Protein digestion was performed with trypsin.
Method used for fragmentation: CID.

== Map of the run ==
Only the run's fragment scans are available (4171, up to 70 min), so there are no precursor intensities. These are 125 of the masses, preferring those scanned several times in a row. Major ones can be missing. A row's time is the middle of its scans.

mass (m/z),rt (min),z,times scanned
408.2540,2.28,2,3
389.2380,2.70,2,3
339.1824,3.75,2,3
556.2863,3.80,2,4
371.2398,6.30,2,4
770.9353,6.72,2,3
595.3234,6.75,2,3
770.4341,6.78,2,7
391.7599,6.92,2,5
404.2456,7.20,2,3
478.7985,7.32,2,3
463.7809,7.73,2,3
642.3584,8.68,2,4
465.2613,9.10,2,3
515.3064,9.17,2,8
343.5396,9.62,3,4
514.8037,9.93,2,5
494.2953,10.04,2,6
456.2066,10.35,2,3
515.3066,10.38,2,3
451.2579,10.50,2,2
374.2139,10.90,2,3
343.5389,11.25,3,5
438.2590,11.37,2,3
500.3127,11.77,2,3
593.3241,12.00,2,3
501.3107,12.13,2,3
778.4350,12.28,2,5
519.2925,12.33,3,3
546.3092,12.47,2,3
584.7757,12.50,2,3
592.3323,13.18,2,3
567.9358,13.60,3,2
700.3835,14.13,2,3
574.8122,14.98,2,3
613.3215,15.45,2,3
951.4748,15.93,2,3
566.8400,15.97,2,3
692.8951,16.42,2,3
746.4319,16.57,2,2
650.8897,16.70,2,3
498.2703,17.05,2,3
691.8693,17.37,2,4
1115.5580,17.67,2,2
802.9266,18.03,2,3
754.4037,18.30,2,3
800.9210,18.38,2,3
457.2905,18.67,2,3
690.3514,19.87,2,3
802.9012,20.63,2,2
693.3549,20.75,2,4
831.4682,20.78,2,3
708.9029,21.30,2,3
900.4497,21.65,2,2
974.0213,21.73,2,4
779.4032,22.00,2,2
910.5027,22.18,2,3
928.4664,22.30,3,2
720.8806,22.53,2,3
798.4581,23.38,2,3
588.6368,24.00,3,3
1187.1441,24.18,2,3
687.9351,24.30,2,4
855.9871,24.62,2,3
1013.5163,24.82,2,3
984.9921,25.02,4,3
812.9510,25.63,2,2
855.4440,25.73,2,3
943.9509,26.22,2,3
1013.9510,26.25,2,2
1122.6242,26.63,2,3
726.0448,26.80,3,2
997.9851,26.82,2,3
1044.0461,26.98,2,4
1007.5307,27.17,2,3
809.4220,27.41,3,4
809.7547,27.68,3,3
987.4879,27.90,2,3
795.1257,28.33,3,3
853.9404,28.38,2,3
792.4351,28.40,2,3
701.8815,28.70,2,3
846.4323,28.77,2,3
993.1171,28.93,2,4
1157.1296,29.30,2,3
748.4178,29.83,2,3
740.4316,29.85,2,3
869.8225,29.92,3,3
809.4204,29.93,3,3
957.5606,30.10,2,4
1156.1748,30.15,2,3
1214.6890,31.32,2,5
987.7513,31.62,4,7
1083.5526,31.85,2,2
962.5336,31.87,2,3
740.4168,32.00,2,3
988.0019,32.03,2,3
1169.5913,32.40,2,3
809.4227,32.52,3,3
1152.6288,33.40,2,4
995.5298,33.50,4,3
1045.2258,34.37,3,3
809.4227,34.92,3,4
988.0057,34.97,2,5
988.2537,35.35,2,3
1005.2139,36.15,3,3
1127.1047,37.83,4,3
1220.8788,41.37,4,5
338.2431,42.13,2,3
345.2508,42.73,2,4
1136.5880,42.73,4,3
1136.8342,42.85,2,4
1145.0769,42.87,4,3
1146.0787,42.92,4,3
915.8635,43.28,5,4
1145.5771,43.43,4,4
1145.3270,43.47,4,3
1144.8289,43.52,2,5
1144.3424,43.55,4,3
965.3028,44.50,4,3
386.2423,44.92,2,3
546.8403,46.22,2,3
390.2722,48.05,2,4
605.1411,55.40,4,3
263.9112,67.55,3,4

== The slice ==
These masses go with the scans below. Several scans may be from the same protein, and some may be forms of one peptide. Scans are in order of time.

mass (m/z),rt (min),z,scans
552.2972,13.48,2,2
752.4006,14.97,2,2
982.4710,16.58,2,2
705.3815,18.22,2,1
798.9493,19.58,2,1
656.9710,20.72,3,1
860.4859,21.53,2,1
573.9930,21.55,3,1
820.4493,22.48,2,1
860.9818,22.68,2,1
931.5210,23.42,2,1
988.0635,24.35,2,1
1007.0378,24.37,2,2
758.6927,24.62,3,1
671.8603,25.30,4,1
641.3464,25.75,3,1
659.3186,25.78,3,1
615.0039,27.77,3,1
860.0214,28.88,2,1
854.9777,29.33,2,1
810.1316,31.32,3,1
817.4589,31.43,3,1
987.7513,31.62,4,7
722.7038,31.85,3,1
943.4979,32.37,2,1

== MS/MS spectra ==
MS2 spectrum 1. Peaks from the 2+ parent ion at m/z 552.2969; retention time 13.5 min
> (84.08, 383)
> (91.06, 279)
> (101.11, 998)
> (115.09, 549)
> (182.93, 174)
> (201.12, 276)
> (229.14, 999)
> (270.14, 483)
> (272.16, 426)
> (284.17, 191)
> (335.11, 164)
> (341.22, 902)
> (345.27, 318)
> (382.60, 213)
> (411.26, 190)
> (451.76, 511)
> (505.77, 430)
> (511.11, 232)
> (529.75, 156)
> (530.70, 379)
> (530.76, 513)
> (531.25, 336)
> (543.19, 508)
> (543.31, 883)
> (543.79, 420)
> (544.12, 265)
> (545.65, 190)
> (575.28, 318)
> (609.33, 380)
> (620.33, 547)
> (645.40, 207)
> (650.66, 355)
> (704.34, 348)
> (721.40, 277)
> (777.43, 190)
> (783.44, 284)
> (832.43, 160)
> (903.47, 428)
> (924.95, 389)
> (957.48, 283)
Assignments:
y2 284.17
y8 832.43
y9 903.47
b2 201.12
b3 272.16
b10 957.48
imm(K-NH3) 84.08
imm(K) 101.11
Assignment: SLALAAAAEHK + a sodium ion in place of a proton (+21.982 Da) (site open), probability 35%

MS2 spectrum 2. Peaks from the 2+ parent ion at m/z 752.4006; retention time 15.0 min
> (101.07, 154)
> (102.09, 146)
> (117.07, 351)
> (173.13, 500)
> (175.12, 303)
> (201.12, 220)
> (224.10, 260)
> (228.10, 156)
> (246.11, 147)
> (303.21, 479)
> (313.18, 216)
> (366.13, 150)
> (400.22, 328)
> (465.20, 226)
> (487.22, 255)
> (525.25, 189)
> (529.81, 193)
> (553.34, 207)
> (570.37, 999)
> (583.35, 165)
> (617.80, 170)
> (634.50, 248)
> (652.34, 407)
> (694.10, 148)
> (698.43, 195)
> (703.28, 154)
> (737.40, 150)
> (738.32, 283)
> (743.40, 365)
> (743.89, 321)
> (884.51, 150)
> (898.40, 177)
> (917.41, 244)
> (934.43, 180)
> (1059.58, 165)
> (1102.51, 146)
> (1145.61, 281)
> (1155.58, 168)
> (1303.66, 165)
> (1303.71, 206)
Assignments:
y1 175.12
y2 303.21
y5 570.37
y6 698.43
y7 884.51
y10 1145.61
y12 1303.66
y12²⁺ 652.34
b2 201.12
b9 934.43
b11 1102.51
y5-NH3 553.34
b9-NH3 917.41
a2 173.13
prec-H2O²⁺ 743.40
prec-NH3²⁺ 743.89
TGS internal 246.11
imm(Q) 101.07
Assignment: SLTGSSSWQPAVKR, probability 99%

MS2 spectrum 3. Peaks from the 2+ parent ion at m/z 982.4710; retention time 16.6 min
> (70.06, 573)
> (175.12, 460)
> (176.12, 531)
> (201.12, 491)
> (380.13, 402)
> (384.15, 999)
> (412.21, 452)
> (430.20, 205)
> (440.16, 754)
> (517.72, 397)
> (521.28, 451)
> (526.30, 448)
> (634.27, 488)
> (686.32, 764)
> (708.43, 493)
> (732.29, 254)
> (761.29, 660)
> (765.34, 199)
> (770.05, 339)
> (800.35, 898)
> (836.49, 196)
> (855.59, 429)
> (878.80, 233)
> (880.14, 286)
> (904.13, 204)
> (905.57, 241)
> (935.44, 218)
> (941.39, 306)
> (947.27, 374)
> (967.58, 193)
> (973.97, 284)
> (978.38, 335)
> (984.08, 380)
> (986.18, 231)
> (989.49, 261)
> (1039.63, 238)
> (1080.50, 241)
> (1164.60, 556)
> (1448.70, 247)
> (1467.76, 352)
Assignments:
y1 175.12
y10 1164.60
b4 430.20
b8 800.35
prec-NH3²⁺ 973.97
imm(P) 70.06
Assignment: SERGSAPDVPMQNYGSLR, probability 60%

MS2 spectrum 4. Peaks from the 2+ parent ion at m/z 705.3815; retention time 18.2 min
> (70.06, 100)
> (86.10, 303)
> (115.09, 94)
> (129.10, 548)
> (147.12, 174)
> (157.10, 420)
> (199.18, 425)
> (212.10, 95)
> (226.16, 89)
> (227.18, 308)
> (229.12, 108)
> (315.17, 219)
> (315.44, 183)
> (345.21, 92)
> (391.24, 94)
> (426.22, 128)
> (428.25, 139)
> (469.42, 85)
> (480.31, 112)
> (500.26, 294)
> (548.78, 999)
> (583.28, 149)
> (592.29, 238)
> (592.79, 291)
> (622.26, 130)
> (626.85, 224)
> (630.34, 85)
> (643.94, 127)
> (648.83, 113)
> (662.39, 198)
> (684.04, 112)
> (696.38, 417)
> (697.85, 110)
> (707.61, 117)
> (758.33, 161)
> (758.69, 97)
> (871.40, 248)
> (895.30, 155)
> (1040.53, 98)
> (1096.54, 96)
Assignments:
y7 871.40
y8²⁺ 500.26
y9 1096.54
y9²⁺ 548.78
y10²⁺ 592.29
y11²⁺ 648.83
y10-H2O²⁺ 583.28
a2 199.18
prec-H2O²⁺ 696.38
LD internal 229.12
imm(P) 70.06
imm(L/I) 86.10
y10²⁺ 13C 592.79
Assignment: LLSPKLDSMSYR, probability 90%

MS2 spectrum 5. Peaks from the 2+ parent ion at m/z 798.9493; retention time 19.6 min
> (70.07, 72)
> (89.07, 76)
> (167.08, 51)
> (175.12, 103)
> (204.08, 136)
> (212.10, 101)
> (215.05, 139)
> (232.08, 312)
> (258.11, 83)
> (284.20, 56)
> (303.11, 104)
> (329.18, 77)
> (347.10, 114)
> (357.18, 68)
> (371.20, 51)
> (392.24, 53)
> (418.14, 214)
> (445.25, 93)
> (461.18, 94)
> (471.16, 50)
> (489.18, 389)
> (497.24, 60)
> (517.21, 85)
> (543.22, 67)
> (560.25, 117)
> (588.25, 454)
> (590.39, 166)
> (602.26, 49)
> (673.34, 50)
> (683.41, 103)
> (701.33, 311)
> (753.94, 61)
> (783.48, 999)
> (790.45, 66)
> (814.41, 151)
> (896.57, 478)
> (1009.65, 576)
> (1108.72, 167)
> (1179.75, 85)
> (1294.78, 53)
Assignments:
y1 175.12
y4 445.25
y7 783.48
y7²⁺ 392.24
y8 896.57
y9 1009.65
y10 1108.72
y11 1179.75
y11²⁺ 590.39
y12 1294.78
y13²⁺ 683.41
b2 232.08
b3 303.11
b4 418.14
b5 489.18
b6 588.25
b7 701.33
b8 814.41
b5-H2O 471.16
a2 204.08
a5 461.18
a6 560.25
a7 673.34
ADA internal 258.11
AVI internal 284.20
C(cam)AD internal 347.10
ADAV internal 357.18
imm(P) 70.07
Assignment: AC(cam)ADAVILPLKAQAR, probability 99%

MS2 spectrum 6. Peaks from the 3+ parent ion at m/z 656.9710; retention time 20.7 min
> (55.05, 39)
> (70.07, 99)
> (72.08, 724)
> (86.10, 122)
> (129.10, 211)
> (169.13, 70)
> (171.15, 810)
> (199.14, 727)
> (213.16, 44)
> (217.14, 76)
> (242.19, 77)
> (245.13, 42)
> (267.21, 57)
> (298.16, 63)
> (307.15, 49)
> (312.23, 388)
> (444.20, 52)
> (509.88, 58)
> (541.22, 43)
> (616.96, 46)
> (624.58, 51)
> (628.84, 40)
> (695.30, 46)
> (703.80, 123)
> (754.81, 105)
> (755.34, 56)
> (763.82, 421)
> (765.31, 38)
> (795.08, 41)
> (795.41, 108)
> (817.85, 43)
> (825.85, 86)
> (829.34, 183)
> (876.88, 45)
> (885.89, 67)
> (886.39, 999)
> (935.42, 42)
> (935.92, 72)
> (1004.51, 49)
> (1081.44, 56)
Assignments: nothing assigned
Assignment: unidentified

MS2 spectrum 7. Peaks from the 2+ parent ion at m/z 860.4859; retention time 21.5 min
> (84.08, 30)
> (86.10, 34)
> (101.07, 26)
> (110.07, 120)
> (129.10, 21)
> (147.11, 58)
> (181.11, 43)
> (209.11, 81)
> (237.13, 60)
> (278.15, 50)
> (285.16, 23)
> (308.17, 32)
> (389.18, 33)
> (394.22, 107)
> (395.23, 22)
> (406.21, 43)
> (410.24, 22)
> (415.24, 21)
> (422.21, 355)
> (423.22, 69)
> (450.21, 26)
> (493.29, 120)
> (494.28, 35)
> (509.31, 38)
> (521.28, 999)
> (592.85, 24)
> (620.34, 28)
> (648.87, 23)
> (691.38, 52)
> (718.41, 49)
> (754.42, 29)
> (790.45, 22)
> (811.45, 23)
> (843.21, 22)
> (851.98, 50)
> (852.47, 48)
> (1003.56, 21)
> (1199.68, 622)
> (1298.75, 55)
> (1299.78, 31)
Assignments:
y1 147.11
y2 278.15
y3 406.21
y5 620.34
y6 691.38
y7 790.45
y9 1003.56
y11 1199.68
y12 1298.75
y13²⁺ 718.41
b3 285.16
b4 422.21
b5 521.28
y1-H2O 129.10
y3-NH3 389.18
b13-H2O²⁺ 648.87
a4 394.22
a5 493.29
HV internal 237.13
AHV internal 308.17
VPVN internal 410.24
PVNVV internal 509.31
imm(K-NH3) 84.08
imm(L/I) 86.10
imm(Q) 101.07
imm(H) 110.07
Assignment: VNAHVPVNVVATIQMK, probability 99%

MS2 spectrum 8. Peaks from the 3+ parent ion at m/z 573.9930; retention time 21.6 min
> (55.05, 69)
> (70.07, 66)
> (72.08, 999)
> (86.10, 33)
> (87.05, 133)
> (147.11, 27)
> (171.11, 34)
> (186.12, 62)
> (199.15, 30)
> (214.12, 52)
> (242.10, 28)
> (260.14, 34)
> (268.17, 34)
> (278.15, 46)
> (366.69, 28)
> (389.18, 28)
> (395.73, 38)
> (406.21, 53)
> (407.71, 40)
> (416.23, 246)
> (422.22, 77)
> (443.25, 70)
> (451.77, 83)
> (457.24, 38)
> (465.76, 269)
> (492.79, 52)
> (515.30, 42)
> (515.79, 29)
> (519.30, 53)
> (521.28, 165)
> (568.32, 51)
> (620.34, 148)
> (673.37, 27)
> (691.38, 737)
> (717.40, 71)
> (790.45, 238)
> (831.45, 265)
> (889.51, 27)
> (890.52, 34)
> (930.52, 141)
The same neutral mass as scan 7, in a different charge state and at about the same time. Shared peaks include that scan's b4, b5, y1, y2, y3, y5, y6 and y7.
Assignments:
y1 147.11
y2 278.15
y3 406.21
y4 519.30
y5 620.34
y6 691.38
y7 790.45
y7²⁺ 395.73
y8 889.51
b2 214.12
b4 422.22
b5 521.28
b7 717.40
b8 831.45
b8²⁺ 416.23
b9 930.52
b9²⁺ 465.76
b10²⁺ 515.30
y3-NH3 389.18
y6-H2O 673.37
b8-NH3²⁺ 407.71
b9-NH3²⁺ 457.24
a2 186.12
prec-NH3³⁺ 568.32
VA internal 171.11
VV internal 199.15
imm(P) 70.07
imm(V) 72.08
imm(L/I) 86.10
imm(N) 87.05
Assignment: VNAHVPVNVVATIQMK, probability 99%

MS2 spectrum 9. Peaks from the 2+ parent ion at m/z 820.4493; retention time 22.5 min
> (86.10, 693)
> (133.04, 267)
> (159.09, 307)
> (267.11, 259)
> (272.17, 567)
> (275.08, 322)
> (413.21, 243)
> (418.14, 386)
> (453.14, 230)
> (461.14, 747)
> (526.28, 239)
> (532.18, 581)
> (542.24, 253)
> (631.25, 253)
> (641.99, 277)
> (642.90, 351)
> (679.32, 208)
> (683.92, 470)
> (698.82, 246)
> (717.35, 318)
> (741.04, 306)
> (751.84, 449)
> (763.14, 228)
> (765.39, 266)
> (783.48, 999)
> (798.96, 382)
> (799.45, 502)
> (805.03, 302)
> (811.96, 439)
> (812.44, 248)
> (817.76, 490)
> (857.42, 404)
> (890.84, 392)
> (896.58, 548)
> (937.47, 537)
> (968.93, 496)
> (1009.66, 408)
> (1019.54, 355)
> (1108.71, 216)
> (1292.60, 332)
Assignments:
y7 783.48
y8 896.58
y9 1009.66
y10 1108.71
b2 275.08
b4 461.14
b5 532.18
b6 631.25
b8 857.42
C(cam)ADA internal 418.14
imm(L/I) 86.10
imm(C(cam)) 133.04
Assignment: (carb)-AC(cam)ADAVILPLKAQAR, probability 35%

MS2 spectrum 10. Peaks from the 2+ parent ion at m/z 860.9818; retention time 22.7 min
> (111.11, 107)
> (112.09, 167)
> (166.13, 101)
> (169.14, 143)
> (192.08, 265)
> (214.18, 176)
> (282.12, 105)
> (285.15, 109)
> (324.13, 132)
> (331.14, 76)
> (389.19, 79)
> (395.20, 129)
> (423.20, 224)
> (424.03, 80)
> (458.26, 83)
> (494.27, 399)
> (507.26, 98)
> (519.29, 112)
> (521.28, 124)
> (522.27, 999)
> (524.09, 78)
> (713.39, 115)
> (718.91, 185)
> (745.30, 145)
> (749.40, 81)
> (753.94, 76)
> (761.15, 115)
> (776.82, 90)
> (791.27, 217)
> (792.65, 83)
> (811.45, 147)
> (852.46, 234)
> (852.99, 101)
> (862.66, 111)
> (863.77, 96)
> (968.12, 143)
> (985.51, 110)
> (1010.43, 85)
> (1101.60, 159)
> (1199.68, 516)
Relative to scan 7, the neutral mass is about 0.99 Da heavier. The peaks in common include that scan's y11. Moved by the same mass: that scan's b4 to 423.20, b5 to 522.27.
Assignments:
y4 519.29
y11 1199.68
y14²⁺ 753.94
y15²⁺ 811.45
b4 423.20
b5 522.27
b11 1101.60
y3-NH3 389.19
b14-H2O²⁺ 713.39
prec-NH3²⁺ 852.46
Assignment: VN(deam)AHVPVNVVATIQMK, probability 70%

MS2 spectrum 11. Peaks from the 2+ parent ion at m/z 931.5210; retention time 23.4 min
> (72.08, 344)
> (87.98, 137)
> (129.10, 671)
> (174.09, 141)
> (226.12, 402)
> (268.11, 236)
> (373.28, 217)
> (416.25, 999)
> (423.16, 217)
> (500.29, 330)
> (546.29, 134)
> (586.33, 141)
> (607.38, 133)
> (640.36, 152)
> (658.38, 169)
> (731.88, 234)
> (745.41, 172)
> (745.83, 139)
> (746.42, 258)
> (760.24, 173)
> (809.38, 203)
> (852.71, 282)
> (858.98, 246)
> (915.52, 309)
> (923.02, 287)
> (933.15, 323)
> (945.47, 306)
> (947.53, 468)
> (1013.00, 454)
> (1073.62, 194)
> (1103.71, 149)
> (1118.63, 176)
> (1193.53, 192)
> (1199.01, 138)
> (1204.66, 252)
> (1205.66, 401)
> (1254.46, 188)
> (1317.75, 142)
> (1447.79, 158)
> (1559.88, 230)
Assignments:
y3 373.28
y5 607.38
y8 947.53
y11 1204.66
y12 1317.75
y14 1559.88
b4 416.25
b6 658.38
b7 745.41
b9 915.52
y1-H2O 129.10
prec-NH3²⁺ 923.02
Assignment: SSKLEISGLPENAYLLK, probability 99%

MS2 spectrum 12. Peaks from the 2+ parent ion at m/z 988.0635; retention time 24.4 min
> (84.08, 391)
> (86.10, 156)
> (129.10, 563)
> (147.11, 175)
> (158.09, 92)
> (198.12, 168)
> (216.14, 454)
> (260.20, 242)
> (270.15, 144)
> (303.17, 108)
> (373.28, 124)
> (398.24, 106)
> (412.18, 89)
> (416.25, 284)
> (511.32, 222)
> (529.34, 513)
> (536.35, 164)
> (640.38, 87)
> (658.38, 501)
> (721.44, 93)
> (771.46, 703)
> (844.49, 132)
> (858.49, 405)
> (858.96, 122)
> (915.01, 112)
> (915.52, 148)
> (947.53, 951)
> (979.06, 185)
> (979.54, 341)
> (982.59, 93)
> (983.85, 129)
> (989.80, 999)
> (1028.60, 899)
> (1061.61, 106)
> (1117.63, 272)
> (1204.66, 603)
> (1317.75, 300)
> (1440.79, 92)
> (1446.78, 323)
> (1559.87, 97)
Compared with scan 11, this peptide measures about 113.09 Da heavier. Recurring here: that scan's y3, y8, y11, y12 and y14. Moved by the same mass: that scan's b4 to 529.34 (b5 here), b6 to 771.46 (b7 here), b7 to 858.49 (b8 here), b9 to 1028.60 (b10 here).
Assignments:
y1 147.11
y2 260.20
y3 373.28
y4 536.35
y8 947.53
y10 1117.63
y11 1204.66
y12 1317.75
y13 1446.78
y14 1559.87
y15²⁺ 844.49
b4 416.25
b5 529.34
b6 658.38
b7 771.46
b8 858.49
b9 915.52
b10 1028.60
b17²⁺ 915.01
y1-H2O 129.10
b3-H2O 270.15
b4-H2O 398.24
b5-H2O 511.32
prec-H2O²⁺ 979.06
prec-NH3²⁺ 979.54
SK-H2O internal 198.12
SK internal 216.14
SSK internal 303.17
PENA internal 412.18
imm(K-NH3) 84.08
imm(L/I) 86.10
Assignment: LSSKLEISGLPENAYLLK, probability 99%

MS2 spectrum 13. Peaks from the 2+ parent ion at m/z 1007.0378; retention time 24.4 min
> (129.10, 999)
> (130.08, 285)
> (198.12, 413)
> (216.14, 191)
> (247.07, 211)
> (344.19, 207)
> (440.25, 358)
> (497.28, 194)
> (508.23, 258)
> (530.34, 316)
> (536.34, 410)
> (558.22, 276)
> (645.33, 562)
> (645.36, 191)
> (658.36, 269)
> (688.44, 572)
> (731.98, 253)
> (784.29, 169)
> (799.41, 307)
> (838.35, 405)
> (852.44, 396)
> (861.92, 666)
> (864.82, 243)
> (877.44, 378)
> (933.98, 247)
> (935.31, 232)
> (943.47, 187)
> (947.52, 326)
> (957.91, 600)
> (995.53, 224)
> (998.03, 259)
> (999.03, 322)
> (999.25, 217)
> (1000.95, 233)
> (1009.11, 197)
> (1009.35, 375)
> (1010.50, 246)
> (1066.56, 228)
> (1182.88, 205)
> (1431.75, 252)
Assignments:
y4 536.34
y8 947.52
y14²⁺ 799.41
b16²⁺ 877.44
b17²⁺ 933.98
y1-H2O 129.10
y1-NH3 130.08
prec-H2O²⁺ 998.03
Assignment: LSSKLEISGLPENAYLLK and a calcium ion in place of two protons (+37.947 Da), position not fixed by the fragments, probability 40%

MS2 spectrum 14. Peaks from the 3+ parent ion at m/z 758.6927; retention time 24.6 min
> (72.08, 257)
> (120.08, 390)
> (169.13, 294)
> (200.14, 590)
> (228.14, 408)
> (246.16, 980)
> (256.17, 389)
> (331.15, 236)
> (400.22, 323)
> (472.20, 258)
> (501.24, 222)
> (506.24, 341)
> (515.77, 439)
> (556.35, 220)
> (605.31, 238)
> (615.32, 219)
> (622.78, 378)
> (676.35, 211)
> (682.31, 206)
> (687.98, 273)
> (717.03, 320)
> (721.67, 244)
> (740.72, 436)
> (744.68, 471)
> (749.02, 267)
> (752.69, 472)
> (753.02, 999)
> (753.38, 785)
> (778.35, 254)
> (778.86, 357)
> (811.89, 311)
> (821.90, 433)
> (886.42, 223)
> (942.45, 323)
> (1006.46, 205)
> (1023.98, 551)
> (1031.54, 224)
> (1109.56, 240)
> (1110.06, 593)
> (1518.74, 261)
Assignments:
y2 246.16
y4 506.24
y5 605.31
y6 676.35
y10²⁺ 515.77
y14²⁺ 778.35
y17²⁺ 942.45
y18²⁺ 1023.98
b2 228.14
b4-H2O 501.24
b5-NH3 615.32
a2 200.14
prec-H2O³⁺ 752.69
prec-NH3³⁺ 753.02
imm(V) 72.08
imm(F) 120.08
Assignment: QVYQISPFNEPTGVAVMEAR plus a potassium ion in place of a proton (+37.956 Da), site not determined, probability 40%

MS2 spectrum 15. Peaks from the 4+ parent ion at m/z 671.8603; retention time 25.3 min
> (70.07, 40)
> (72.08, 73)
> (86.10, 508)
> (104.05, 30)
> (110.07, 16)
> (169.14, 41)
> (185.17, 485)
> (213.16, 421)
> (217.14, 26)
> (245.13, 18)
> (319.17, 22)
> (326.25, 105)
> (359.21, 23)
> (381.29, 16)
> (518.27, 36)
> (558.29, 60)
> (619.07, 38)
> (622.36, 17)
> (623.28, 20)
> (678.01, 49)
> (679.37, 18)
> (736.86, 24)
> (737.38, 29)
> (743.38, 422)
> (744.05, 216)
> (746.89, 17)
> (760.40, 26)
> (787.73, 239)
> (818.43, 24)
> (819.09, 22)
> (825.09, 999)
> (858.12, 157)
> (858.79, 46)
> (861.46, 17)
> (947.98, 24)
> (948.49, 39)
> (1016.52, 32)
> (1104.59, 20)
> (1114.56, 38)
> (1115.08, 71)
Assignments:
y3 319.17
y5 518.27
y7 760.40
y12²⁺ 679.37
y17²⁺ 947.98
y18²⁺ 1016.52
y18³⁺ 678.01
y20²⁺ 1114.56
y20³⁺ 743.38
b2 213.16
b3 326.25
a2 185.17
LM-CO internal 217.14
LM internal 245.13
imm(P) 70.07
imm(V) 72.08
imm(L/I) 86.10
imm(M) 104.05
imm(H) 110.07
y17²⁺ 13C 948.49
Assignment: IVLMPVHTDADIDKIQLEIQAGSR plus a sodium ion in place of a proton (+21.982 Da), site not determined, probability 40%

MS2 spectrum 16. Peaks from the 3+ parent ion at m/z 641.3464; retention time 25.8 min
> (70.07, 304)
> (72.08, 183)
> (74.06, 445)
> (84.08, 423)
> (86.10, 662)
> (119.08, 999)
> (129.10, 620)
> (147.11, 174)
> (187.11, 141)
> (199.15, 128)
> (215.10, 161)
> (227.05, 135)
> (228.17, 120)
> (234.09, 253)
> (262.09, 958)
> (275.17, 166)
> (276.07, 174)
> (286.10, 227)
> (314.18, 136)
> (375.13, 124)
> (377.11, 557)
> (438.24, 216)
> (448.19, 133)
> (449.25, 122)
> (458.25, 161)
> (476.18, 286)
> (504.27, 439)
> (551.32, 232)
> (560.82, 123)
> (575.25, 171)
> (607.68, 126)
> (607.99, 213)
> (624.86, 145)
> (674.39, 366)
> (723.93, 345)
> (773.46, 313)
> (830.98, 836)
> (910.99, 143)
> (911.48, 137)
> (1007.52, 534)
Assignments:
y1 147.11
y1²⁺ 74.06
y2 275.17
y3 438.24
y4 551.32
y8 1007.52
y8²⁺ 504.27
y9²⁺ 560.82
y10²⁺ 624.86
y11²⁺ 674.39
y12²⁺ 723.93
y13²⁺ 773.46
y14²⁺ 830.98
y15²⁺ 910.99
b2 262.09
b3 377.11
b4 476.18
b5 575.25
b8²⁺ 458.25
y1-H2O 129.10
b8-H2O²⁺ 449.25
a2 234.09
a4 448.19
VV internal 199.15
DV internal 215.10
VK internal 228.17
C(cam)D internal 276.07
C(cam)DV internal 375.13
imm(P) 70.07
imm(V) 72.08
imm(K-NH3) 84.08
imm(L/I) 86.10
Assignment: TC(cam)DVVVKLPDMILYQK, probability 99%

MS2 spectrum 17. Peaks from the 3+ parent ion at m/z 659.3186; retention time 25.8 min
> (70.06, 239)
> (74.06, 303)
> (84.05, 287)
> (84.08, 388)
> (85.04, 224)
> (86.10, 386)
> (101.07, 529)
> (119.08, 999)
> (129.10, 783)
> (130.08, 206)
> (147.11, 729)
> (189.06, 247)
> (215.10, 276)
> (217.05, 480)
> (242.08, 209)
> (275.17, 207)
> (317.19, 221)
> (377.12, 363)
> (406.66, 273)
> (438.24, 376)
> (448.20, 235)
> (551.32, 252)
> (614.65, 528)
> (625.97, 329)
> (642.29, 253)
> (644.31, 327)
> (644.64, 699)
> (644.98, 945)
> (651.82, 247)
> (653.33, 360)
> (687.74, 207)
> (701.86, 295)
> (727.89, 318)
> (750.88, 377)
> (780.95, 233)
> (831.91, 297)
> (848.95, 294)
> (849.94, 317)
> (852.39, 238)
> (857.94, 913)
Assignments:
y1 147.11
y1²⁺ 74.06
y2 275.17
y3 438.24
y4 551.32
y10²⁺ 651.82
y14²⁺ 857.94
b3 377.12
y1-H2O 129.10
y1-NH3 130.08
y14-H2O²⁺ 848.95
prec-H2O³⁺ 653.33
imm(P) 70.06
imm(Q-NH3) 84.05
imm(K-NH3) 84.08
imm(L/I) 86.10
imm(Q) 101.07
Assignment: TC(cam)DVVVKLPDM(ox)ILYQK plus a calcium ion in place of two protons (+37.947 Da), site not determined, probability 40%

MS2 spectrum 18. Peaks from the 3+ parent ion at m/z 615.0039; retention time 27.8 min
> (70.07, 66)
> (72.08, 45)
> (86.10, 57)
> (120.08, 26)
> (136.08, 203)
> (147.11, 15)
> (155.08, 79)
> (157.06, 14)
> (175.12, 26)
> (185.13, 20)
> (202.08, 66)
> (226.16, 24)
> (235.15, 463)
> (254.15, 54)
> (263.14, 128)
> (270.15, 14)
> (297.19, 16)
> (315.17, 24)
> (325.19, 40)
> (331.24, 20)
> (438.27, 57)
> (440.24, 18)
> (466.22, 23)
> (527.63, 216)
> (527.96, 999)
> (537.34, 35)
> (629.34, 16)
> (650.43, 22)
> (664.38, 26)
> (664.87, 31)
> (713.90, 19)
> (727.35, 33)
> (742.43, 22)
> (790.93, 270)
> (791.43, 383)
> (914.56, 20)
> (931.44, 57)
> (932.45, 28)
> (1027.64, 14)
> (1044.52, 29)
Assignments:
y1 175.12
y3 440.24
y6 727.35
y8 931.44
y8²⁺ 466.22
y9 1044.52
y13²⁺ 713.90
y15²⁺ 790.93
y15³⁺ 527.63
b2 263.14
a2 235.15
VPG internal 254.15
PGVA internal 325.19
PGVAL internal 438.27
PGVALV internal 537.34
imm(P) 70.07
imm(V) 72.08
imm(L/I) 86.10
imm(F) 120.08
imm(Y) 136.08
y15²⁺ 13C 791.43
Assignment: YVPGVALVLGFSEAHQR, probability 90%
Probably co-isolated: SNIEEVLLALK/2 at m/z 614.86, with y1 147.11, b2 202.08, b3 315.17, y3 331.24, y8 914.56, y9 1027.64

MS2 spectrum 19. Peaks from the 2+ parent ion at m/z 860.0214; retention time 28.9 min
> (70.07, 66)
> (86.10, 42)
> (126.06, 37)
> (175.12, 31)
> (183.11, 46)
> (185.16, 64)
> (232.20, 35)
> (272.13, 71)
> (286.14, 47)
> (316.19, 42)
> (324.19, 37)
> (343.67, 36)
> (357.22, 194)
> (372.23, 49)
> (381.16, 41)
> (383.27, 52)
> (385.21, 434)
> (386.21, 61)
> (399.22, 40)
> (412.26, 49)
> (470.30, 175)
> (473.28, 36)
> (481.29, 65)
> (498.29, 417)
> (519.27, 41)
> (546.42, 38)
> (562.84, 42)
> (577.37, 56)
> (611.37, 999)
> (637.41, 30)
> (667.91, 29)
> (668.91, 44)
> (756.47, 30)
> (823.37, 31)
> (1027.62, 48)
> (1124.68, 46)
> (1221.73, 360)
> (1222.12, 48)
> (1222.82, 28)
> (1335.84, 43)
Assignments:
y1 175.12
y4 473.28
y7 756.47
y10 1027.62
y11 1124.68
y11²⁺ 562.84
y12 1221.73
y12²⁺ 611.37
y13²⁺ 667.91
b3 286.14
b4 385.21
b5 498.29
a4 357.22
a5 470.30
GDV internal 272.13
imm(P) 70.07
imm(L/I) 86.10
Assignment: LGDVIPPGITIVAQAVR, probability 99%

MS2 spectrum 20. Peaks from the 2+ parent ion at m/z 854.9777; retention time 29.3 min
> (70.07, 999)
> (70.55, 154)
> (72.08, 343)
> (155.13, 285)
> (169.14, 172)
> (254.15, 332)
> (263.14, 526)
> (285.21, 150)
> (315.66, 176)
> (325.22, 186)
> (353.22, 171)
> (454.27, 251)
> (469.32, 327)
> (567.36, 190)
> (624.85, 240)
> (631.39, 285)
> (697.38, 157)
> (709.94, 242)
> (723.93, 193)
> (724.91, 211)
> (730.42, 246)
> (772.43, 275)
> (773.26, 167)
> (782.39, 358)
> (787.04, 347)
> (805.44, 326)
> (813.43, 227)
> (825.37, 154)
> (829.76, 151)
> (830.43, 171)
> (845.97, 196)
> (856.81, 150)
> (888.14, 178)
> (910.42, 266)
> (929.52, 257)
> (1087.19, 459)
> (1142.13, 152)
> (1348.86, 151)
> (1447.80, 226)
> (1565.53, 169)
Assignments:
y2 263.14
y5 631.39
y14²⁺ 805.44
b3 254.15
b4 353.22
b5 454.27
b6 567.36
b7 730.42
b14²⁺ 772.43
a4 325.22
prec-H2O²⁺ 845.97
imm(P) 70.07
imm(V) 72.08
Assignment: VPGVTLYYQGLRVPF, probability 99%

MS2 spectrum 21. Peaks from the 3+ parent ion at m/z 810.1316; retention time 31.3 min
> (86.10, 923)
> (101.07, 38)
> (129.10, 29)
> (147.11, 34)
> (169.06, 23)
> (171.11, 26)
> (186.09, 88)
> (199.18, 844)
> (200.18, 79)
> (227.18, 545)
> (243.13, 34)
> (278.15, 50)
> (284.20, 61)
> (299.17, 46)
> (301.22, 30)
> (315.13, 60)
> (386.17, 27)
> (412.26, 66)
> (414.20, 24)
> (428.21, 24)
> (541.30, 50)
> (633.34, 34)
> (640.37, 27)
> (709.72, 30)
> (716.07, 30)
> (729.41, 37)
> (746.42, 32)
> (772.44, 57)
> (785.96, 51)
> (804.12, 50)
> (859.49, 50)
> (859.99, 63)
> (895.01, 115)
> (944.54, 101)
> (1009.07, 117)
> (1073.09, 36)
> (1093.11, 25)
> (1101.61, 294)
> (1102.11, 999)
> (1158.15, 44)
Assignments:
y1 147.11
y2 278.15
y5 633.34
y6 746.42
y12²⁺ 729.41
y13²⁺ 785.96
y15²⁺ 895.01
y16²⁺ 944.54
y17²⁺ 1009.07
y18²⁺ 1073.09
y19²⁺ 1101.61
y20²⁺ 1158.15
y20³⁺ 772.44
b2 227.18
b3 284.20
b4 412.26
b5 541.30
b6 640.37
y1-H2O 129.10
y19-NH3²⁺ 1093.11
a2 199.18
prec-H2O³⁺ 804.12
GQ internal 186.09
EL internal 243.13
LGQ internal 299.17
GQE internal 315.13
GQEV internal 414.20
LGQE internal 428.21
imm(L/I) 86.10
imm(Q) 101.07
a2 13C 200.18
Assignment: ILGQEVAFININKELLQQVMK, probability 99%

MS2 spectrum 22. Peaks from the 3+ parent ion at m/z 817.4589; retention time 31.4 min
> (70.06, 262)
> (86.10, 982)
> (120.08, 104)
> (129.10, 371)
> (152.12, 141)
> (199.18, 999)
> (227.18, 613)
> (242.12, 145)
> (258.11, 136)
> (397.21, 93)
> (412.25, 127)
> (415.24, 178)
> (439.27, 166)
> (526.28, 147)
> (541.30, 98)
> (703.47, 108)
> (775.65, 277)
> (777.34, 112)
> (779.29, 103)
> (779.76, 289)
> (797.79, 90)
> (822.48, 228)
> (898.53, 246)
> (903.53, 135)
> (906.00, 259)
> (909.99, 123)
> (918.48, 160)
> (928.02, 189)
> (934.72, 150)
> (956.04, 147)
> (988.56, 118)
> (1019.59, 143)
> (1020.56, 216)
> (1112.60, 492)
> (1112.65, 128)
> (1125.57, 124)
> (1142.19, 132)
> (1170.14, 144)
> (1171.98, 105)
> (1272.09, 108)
Assignments:
y15²⁺ 906.00
y19²⁺ 1112.60
y20³⁺ 779.76
b2 227.18
b4 412.25
b5 541.30
y1-H2O 129.10
a2 199.18
QE internal 258.11
imm(L/I) 86.10
imm(F) 120.08
Assignment: ILGQEVAFININKELLQQVMK, carrying a sodium ion in place of a proton (+21.982 Da) at an undetermined site, probability 40%

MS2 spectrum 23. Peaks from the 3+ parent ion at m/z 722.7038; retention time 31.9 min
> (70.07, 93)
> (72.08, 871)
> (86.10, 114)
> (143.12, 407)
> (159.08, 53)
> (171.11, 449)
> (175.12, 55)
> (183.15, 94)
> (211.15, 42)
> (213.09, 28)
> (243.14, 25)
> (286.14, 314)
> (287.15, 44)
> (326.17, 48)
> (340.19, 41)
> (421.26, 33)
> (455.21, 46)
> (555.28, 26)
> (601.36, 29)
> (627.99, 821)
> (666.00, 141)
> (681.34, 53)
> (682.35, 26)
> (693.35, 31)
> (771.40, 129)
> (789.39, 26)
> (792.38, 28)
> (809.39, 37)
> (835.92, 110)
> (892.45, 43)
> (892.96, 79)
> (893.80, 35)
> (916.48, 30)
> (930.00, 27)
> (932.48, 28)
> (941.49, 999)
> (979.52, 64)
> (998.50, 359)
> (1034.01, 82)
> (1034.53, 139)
Assignments:
y1 175.12
y3 421.26
y5 681.34
y6 809.39
y8 979.52
y12²⁺ 682.35
y15²⁺ 835.92
y16²⁺ 892.45
y18²⁺ 998.50
y18³⁺ 666.00
y19²⁺ 1034.01
b2 171.11
b3 286.14
b9 916.48
y6-NH3 792.38
y17-NH3²⁺ 932.48
a2 143.12
PI-CO internal 183.15
PI internal 211.15
DP internal 213.09
DPI internal 326.17
imm(P) 70.07
imm(V) 72.08
imm(L/I) 86.10
y16²⁺ 13C 892.96
Assignment: VADPIEVGIAAEGLQEMFVR with a sodium ion in place of a proton (+21.982 Da); the site is not settled, probability 90%

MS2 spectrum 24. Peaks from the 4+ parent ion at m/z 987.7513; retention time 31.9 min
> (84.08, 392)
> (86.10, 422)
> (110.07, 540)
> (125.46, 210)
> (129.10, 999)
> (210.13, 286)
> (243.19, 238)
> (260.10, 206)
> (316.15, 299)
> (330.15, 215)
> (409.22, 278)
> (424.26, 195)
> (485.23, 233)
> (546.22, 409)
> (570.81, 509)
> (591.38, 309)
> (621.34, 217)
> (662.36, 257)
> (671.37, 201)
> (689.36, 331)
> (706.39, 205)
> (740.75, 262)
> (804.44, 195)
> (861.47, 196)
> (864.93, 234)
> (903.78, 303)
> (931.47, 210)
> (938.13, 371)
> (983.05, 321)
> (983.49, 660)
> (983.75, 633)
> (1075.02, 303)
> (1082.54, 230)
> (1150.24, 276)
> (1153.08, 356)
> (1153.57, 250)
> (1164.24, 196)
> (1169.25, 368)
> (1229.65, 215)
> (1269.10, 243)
Assignments:
y6 689.36
y7²⁺ 409.22
y11 1229.65
y18²⁺ 1075.02
y22²⁺ 1269.10
b3 316.15
b10²⁺ 570.81
prec-NH3⁴⁺ 983.49
imm(K-NH3) 84.08
imm(L/I) 86.10
imm(H) 110.07
prec-NH3⁴⁺ 13C 983.75
Assignment: SDLKPSLYVHTVATMGVNTEYFQHAVEIQGEVQTR, probability 60%

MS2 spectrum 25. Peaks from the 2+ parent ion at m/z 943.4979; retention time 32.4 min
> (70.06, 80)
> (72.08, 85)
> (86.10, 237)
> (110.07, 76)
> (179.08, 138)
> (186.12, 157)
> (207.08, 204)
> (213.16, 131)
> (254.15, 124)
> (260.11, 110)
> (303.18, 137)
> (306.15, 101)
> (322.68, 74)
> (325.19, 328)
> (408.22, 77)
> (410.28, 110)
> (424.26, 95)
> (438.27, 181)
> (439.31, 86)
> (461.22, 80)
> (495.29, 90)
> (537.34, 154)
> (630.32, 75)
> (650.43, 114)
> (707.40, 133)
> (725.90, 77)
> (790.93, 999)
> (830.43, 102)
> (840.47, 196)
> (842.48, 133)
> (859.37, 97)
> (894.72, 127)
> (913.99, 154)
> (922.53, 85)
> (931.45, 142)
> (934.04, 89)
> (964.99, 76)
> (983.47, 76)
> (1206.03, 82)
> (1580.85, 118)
Assignments:
y2 303.18
y8 931.45
y15 1580.85
y15²⁺ 790.93
y16²⁺ 840.47
b1 207.08
b2 306.15
b6 630.32
b8 842.48
a1 179.08
VPG internal 254.15
PGVA internal 325.19
PGVAL internal 438.27
PGVALV internal 537.34
imm(P) 70.06
imm(V) 72.08
imm(L/I) 86.10
imm(H) 110.07
Assignment: (carb)-YVPGVALVLGFSEAHQR, probability 40%

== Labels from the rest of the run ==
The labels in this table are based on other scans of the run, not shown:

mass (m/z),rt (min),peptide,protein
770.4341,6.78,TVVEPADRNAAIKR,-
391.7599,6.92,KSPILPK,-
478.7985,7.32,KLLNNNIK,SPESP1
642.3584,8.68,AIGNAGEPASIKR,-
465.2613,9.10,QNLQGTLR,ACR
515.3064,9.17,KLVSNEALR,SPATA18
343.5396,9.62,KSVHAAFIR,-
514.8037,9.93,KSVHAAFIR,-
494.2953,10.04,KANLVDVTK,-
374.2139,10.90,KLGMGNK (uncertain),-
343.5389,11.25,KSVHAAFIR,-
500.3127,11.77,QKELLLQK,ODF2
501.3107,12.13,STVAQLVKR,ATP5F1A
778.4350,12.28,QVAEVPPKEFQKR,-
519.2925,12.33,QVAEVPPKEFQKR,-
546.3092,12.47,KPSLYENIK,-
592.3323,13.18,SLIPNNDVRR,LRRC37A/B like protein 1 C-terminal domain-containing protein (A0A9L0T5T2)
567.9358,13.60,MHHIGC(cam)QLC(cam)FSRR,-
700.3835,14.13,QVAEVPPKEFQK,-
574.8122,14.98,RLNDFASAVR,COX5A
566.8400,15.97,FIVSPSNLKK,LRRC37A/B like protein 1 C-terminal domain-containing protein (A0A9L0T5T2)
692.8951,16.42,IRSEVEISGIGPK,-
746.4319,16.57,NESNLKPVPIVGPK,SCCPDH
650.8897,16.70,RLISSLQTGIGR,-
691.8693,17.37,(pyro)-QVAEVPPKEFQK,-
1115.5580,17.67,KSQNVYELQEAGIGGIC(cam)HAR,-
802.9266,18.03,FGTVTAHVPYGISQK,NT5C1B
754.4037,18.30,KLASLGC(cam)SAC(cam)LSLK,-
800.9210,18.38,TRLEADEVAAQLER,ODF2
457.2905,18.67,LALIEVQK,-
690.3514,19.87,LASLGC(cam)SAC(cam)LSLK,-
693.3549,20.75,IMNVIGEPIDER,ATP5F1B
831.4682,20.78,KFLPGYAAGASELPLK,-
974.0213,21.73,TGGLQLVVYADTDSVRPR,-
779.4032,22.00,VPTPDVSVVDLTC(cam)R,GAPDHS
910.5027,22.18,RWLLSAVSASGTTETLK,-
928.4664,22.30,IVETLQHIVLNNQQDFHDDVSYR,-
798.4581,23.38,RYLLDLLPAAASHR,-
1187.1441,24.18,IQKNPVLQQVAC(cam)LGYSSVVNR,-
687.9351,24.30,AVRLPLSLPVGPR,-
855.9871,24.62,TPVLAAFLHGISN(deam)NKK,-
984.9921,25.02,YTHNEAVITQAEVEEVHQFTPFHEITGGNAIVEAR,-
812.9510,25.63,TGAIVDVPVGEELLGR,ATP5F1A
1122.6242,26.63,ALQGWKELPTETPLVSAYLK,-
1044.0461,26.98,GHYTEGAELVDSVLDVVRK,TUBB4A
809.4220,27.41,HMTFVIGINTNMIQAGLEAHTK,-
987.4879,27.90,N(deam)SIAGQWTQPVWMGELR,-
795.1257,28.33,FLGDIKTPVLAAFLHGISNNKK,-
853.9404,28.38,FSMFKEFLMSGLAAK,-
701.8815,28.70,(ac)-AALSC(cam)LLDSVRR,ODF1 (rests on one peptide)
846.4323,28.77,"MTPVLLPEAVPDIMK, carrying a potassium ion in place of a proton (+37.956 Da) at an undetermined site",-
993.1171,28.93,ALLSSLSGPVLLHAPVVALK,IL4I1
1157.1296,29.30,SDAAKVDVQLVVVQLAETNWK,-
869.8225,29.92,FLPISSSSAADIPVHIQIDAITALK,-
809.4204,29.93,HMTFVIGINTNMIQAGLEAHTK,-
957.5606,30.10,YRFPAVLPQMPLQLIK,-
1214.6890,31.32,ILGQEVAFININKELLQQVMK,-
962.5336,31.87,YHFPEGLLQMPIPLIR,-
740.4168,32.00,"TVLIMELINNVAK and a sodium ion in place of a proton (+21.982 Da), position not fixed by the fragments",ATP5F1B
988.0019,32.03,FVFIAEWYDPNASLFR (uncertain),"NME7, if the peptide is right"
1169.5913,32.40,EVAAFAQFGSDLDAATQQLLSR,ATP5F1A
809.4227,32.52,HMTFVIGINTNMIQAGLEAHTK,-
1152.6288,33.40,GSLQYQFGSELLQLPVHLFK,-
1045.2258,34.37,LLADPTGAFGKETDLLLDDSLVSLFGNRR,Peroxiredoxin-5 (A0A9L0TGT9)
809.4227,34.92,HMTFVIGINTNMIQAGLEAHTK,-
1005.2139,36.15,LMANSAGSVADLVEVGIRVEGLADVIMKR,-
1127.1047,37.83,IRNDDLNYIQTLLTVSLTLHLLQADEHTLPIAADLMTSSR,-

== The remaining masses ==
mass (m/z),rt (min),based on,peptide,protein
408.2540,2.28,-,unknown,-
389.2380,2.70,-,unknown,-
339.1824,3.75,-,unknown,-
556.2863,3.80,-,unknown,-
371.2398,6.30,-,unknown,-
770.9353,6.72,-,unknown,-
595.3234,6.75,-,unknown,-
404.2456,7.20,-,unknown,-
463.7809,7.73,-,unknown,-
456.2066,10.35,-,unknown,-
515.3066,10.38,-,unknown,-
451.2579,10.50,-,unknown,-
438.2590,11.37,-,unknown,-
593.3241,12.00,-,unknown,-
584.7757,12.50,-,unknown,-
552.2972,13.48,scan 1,"SLALAAAAEHK plus a sodium ion in place of a proton (+21.982 Da), site not determined (only a guess)","SPESP1, if the peptide is right"
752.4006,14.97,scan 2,SLTGSSSWQPAVKR,-
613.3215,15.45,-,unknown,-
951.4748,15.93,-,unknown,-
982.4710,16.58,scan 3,SERGSAPDVPMQNYGSLR (uncertain),-
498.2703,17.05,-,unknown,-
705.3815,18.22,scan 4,LLSPKLDSMSYR,-
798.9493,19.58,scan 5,AC(cam)ADAVILPLKAQAR,-
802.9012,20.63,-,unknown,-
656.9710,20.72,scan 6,unknown,-
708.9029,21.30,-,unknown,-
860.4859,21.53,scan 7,VNAHVPVNVVATIQMK,-
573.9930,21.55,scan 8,VNAHVPVNVVATIQMK,-
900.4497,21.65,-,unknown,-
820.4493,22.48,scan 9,(carb)-AC(cam)ADAVILPLKAQAR (only a guess),-
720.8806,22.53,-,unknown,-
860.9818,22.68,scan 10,VN(deam)AHVPVNVVATIQMK (uncertain),-
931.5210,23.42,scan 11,SSKLEISGLPENAYLLK,-
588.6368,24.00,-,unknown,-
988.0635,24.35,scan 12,LSSKLEISGLPENAYLLK,-
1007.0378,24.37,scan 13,"LSSKLEISGLPENAYLLK plus a calcium ion in place of two protons (+37.947 Da), site not determined (only a guess)",-
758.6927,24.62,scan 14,QVYQISPFNEPTGVAVMEAR with a potassium ion in place of a proton (+37.956 Da) (unlocalised) (only a guess),-
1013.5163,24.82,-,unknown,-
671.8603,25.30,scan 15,"IVLMPVHTDADIDKIQLEIQAGSR plus a sodium ion in place of a proton (+21.982 Da), site not determined (only a guess)",-
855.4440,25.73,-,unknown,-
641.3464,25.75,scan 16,TC(cam)DVVVKLPDMILYQK,-
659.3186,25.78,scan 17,"TC(cam)DVVVKLPDM(ox)ILYQK plus a calcium ion in place of two protons (+37.947 Da), site not determined (only a guess)",-
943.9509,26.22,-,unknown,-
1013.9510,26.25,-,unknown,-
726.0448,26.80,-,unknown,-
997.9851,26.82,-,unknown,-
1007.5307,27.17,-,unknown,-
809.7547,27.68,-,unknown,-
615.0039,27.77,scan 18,YVPGVALVLGFSEAHQR,-
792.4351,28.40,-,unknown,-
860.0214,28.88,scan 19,LGDVIPPGITIVAQAVR,-
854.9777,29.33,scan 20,VPGVTLYYQGLRVPF,-
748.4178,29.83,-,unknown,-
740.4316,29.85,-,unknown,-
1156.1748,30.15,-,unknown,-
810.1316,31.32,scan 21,ILGQEVAFININKELLQQVMK,-
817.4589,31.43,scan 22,"ILGQEVAFININKELLQQVMK plus a sodium ion in place of a proton (+21.982 Da), site not determined (only a guess)",-
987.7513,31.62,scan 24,SDLKPSLYVHTVATMGVNTEYFQHAVEIQGEVQTR (uncertain),-
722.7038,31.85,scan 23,"VADPIEVGIAAEGLQEMFVR and a sodium ion in place of a proton (+21.982 Da), position not fixed by the fragments",-
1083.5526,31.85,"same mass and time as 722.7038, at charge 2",VADPIEVGIAAEGLQEMFVR with a sodium ion in place of a proton (+21.982 Da) (unlocalised),-
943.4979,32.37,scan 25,(carb)-YVPGVALVLGFSEAHQR (only a guess),-
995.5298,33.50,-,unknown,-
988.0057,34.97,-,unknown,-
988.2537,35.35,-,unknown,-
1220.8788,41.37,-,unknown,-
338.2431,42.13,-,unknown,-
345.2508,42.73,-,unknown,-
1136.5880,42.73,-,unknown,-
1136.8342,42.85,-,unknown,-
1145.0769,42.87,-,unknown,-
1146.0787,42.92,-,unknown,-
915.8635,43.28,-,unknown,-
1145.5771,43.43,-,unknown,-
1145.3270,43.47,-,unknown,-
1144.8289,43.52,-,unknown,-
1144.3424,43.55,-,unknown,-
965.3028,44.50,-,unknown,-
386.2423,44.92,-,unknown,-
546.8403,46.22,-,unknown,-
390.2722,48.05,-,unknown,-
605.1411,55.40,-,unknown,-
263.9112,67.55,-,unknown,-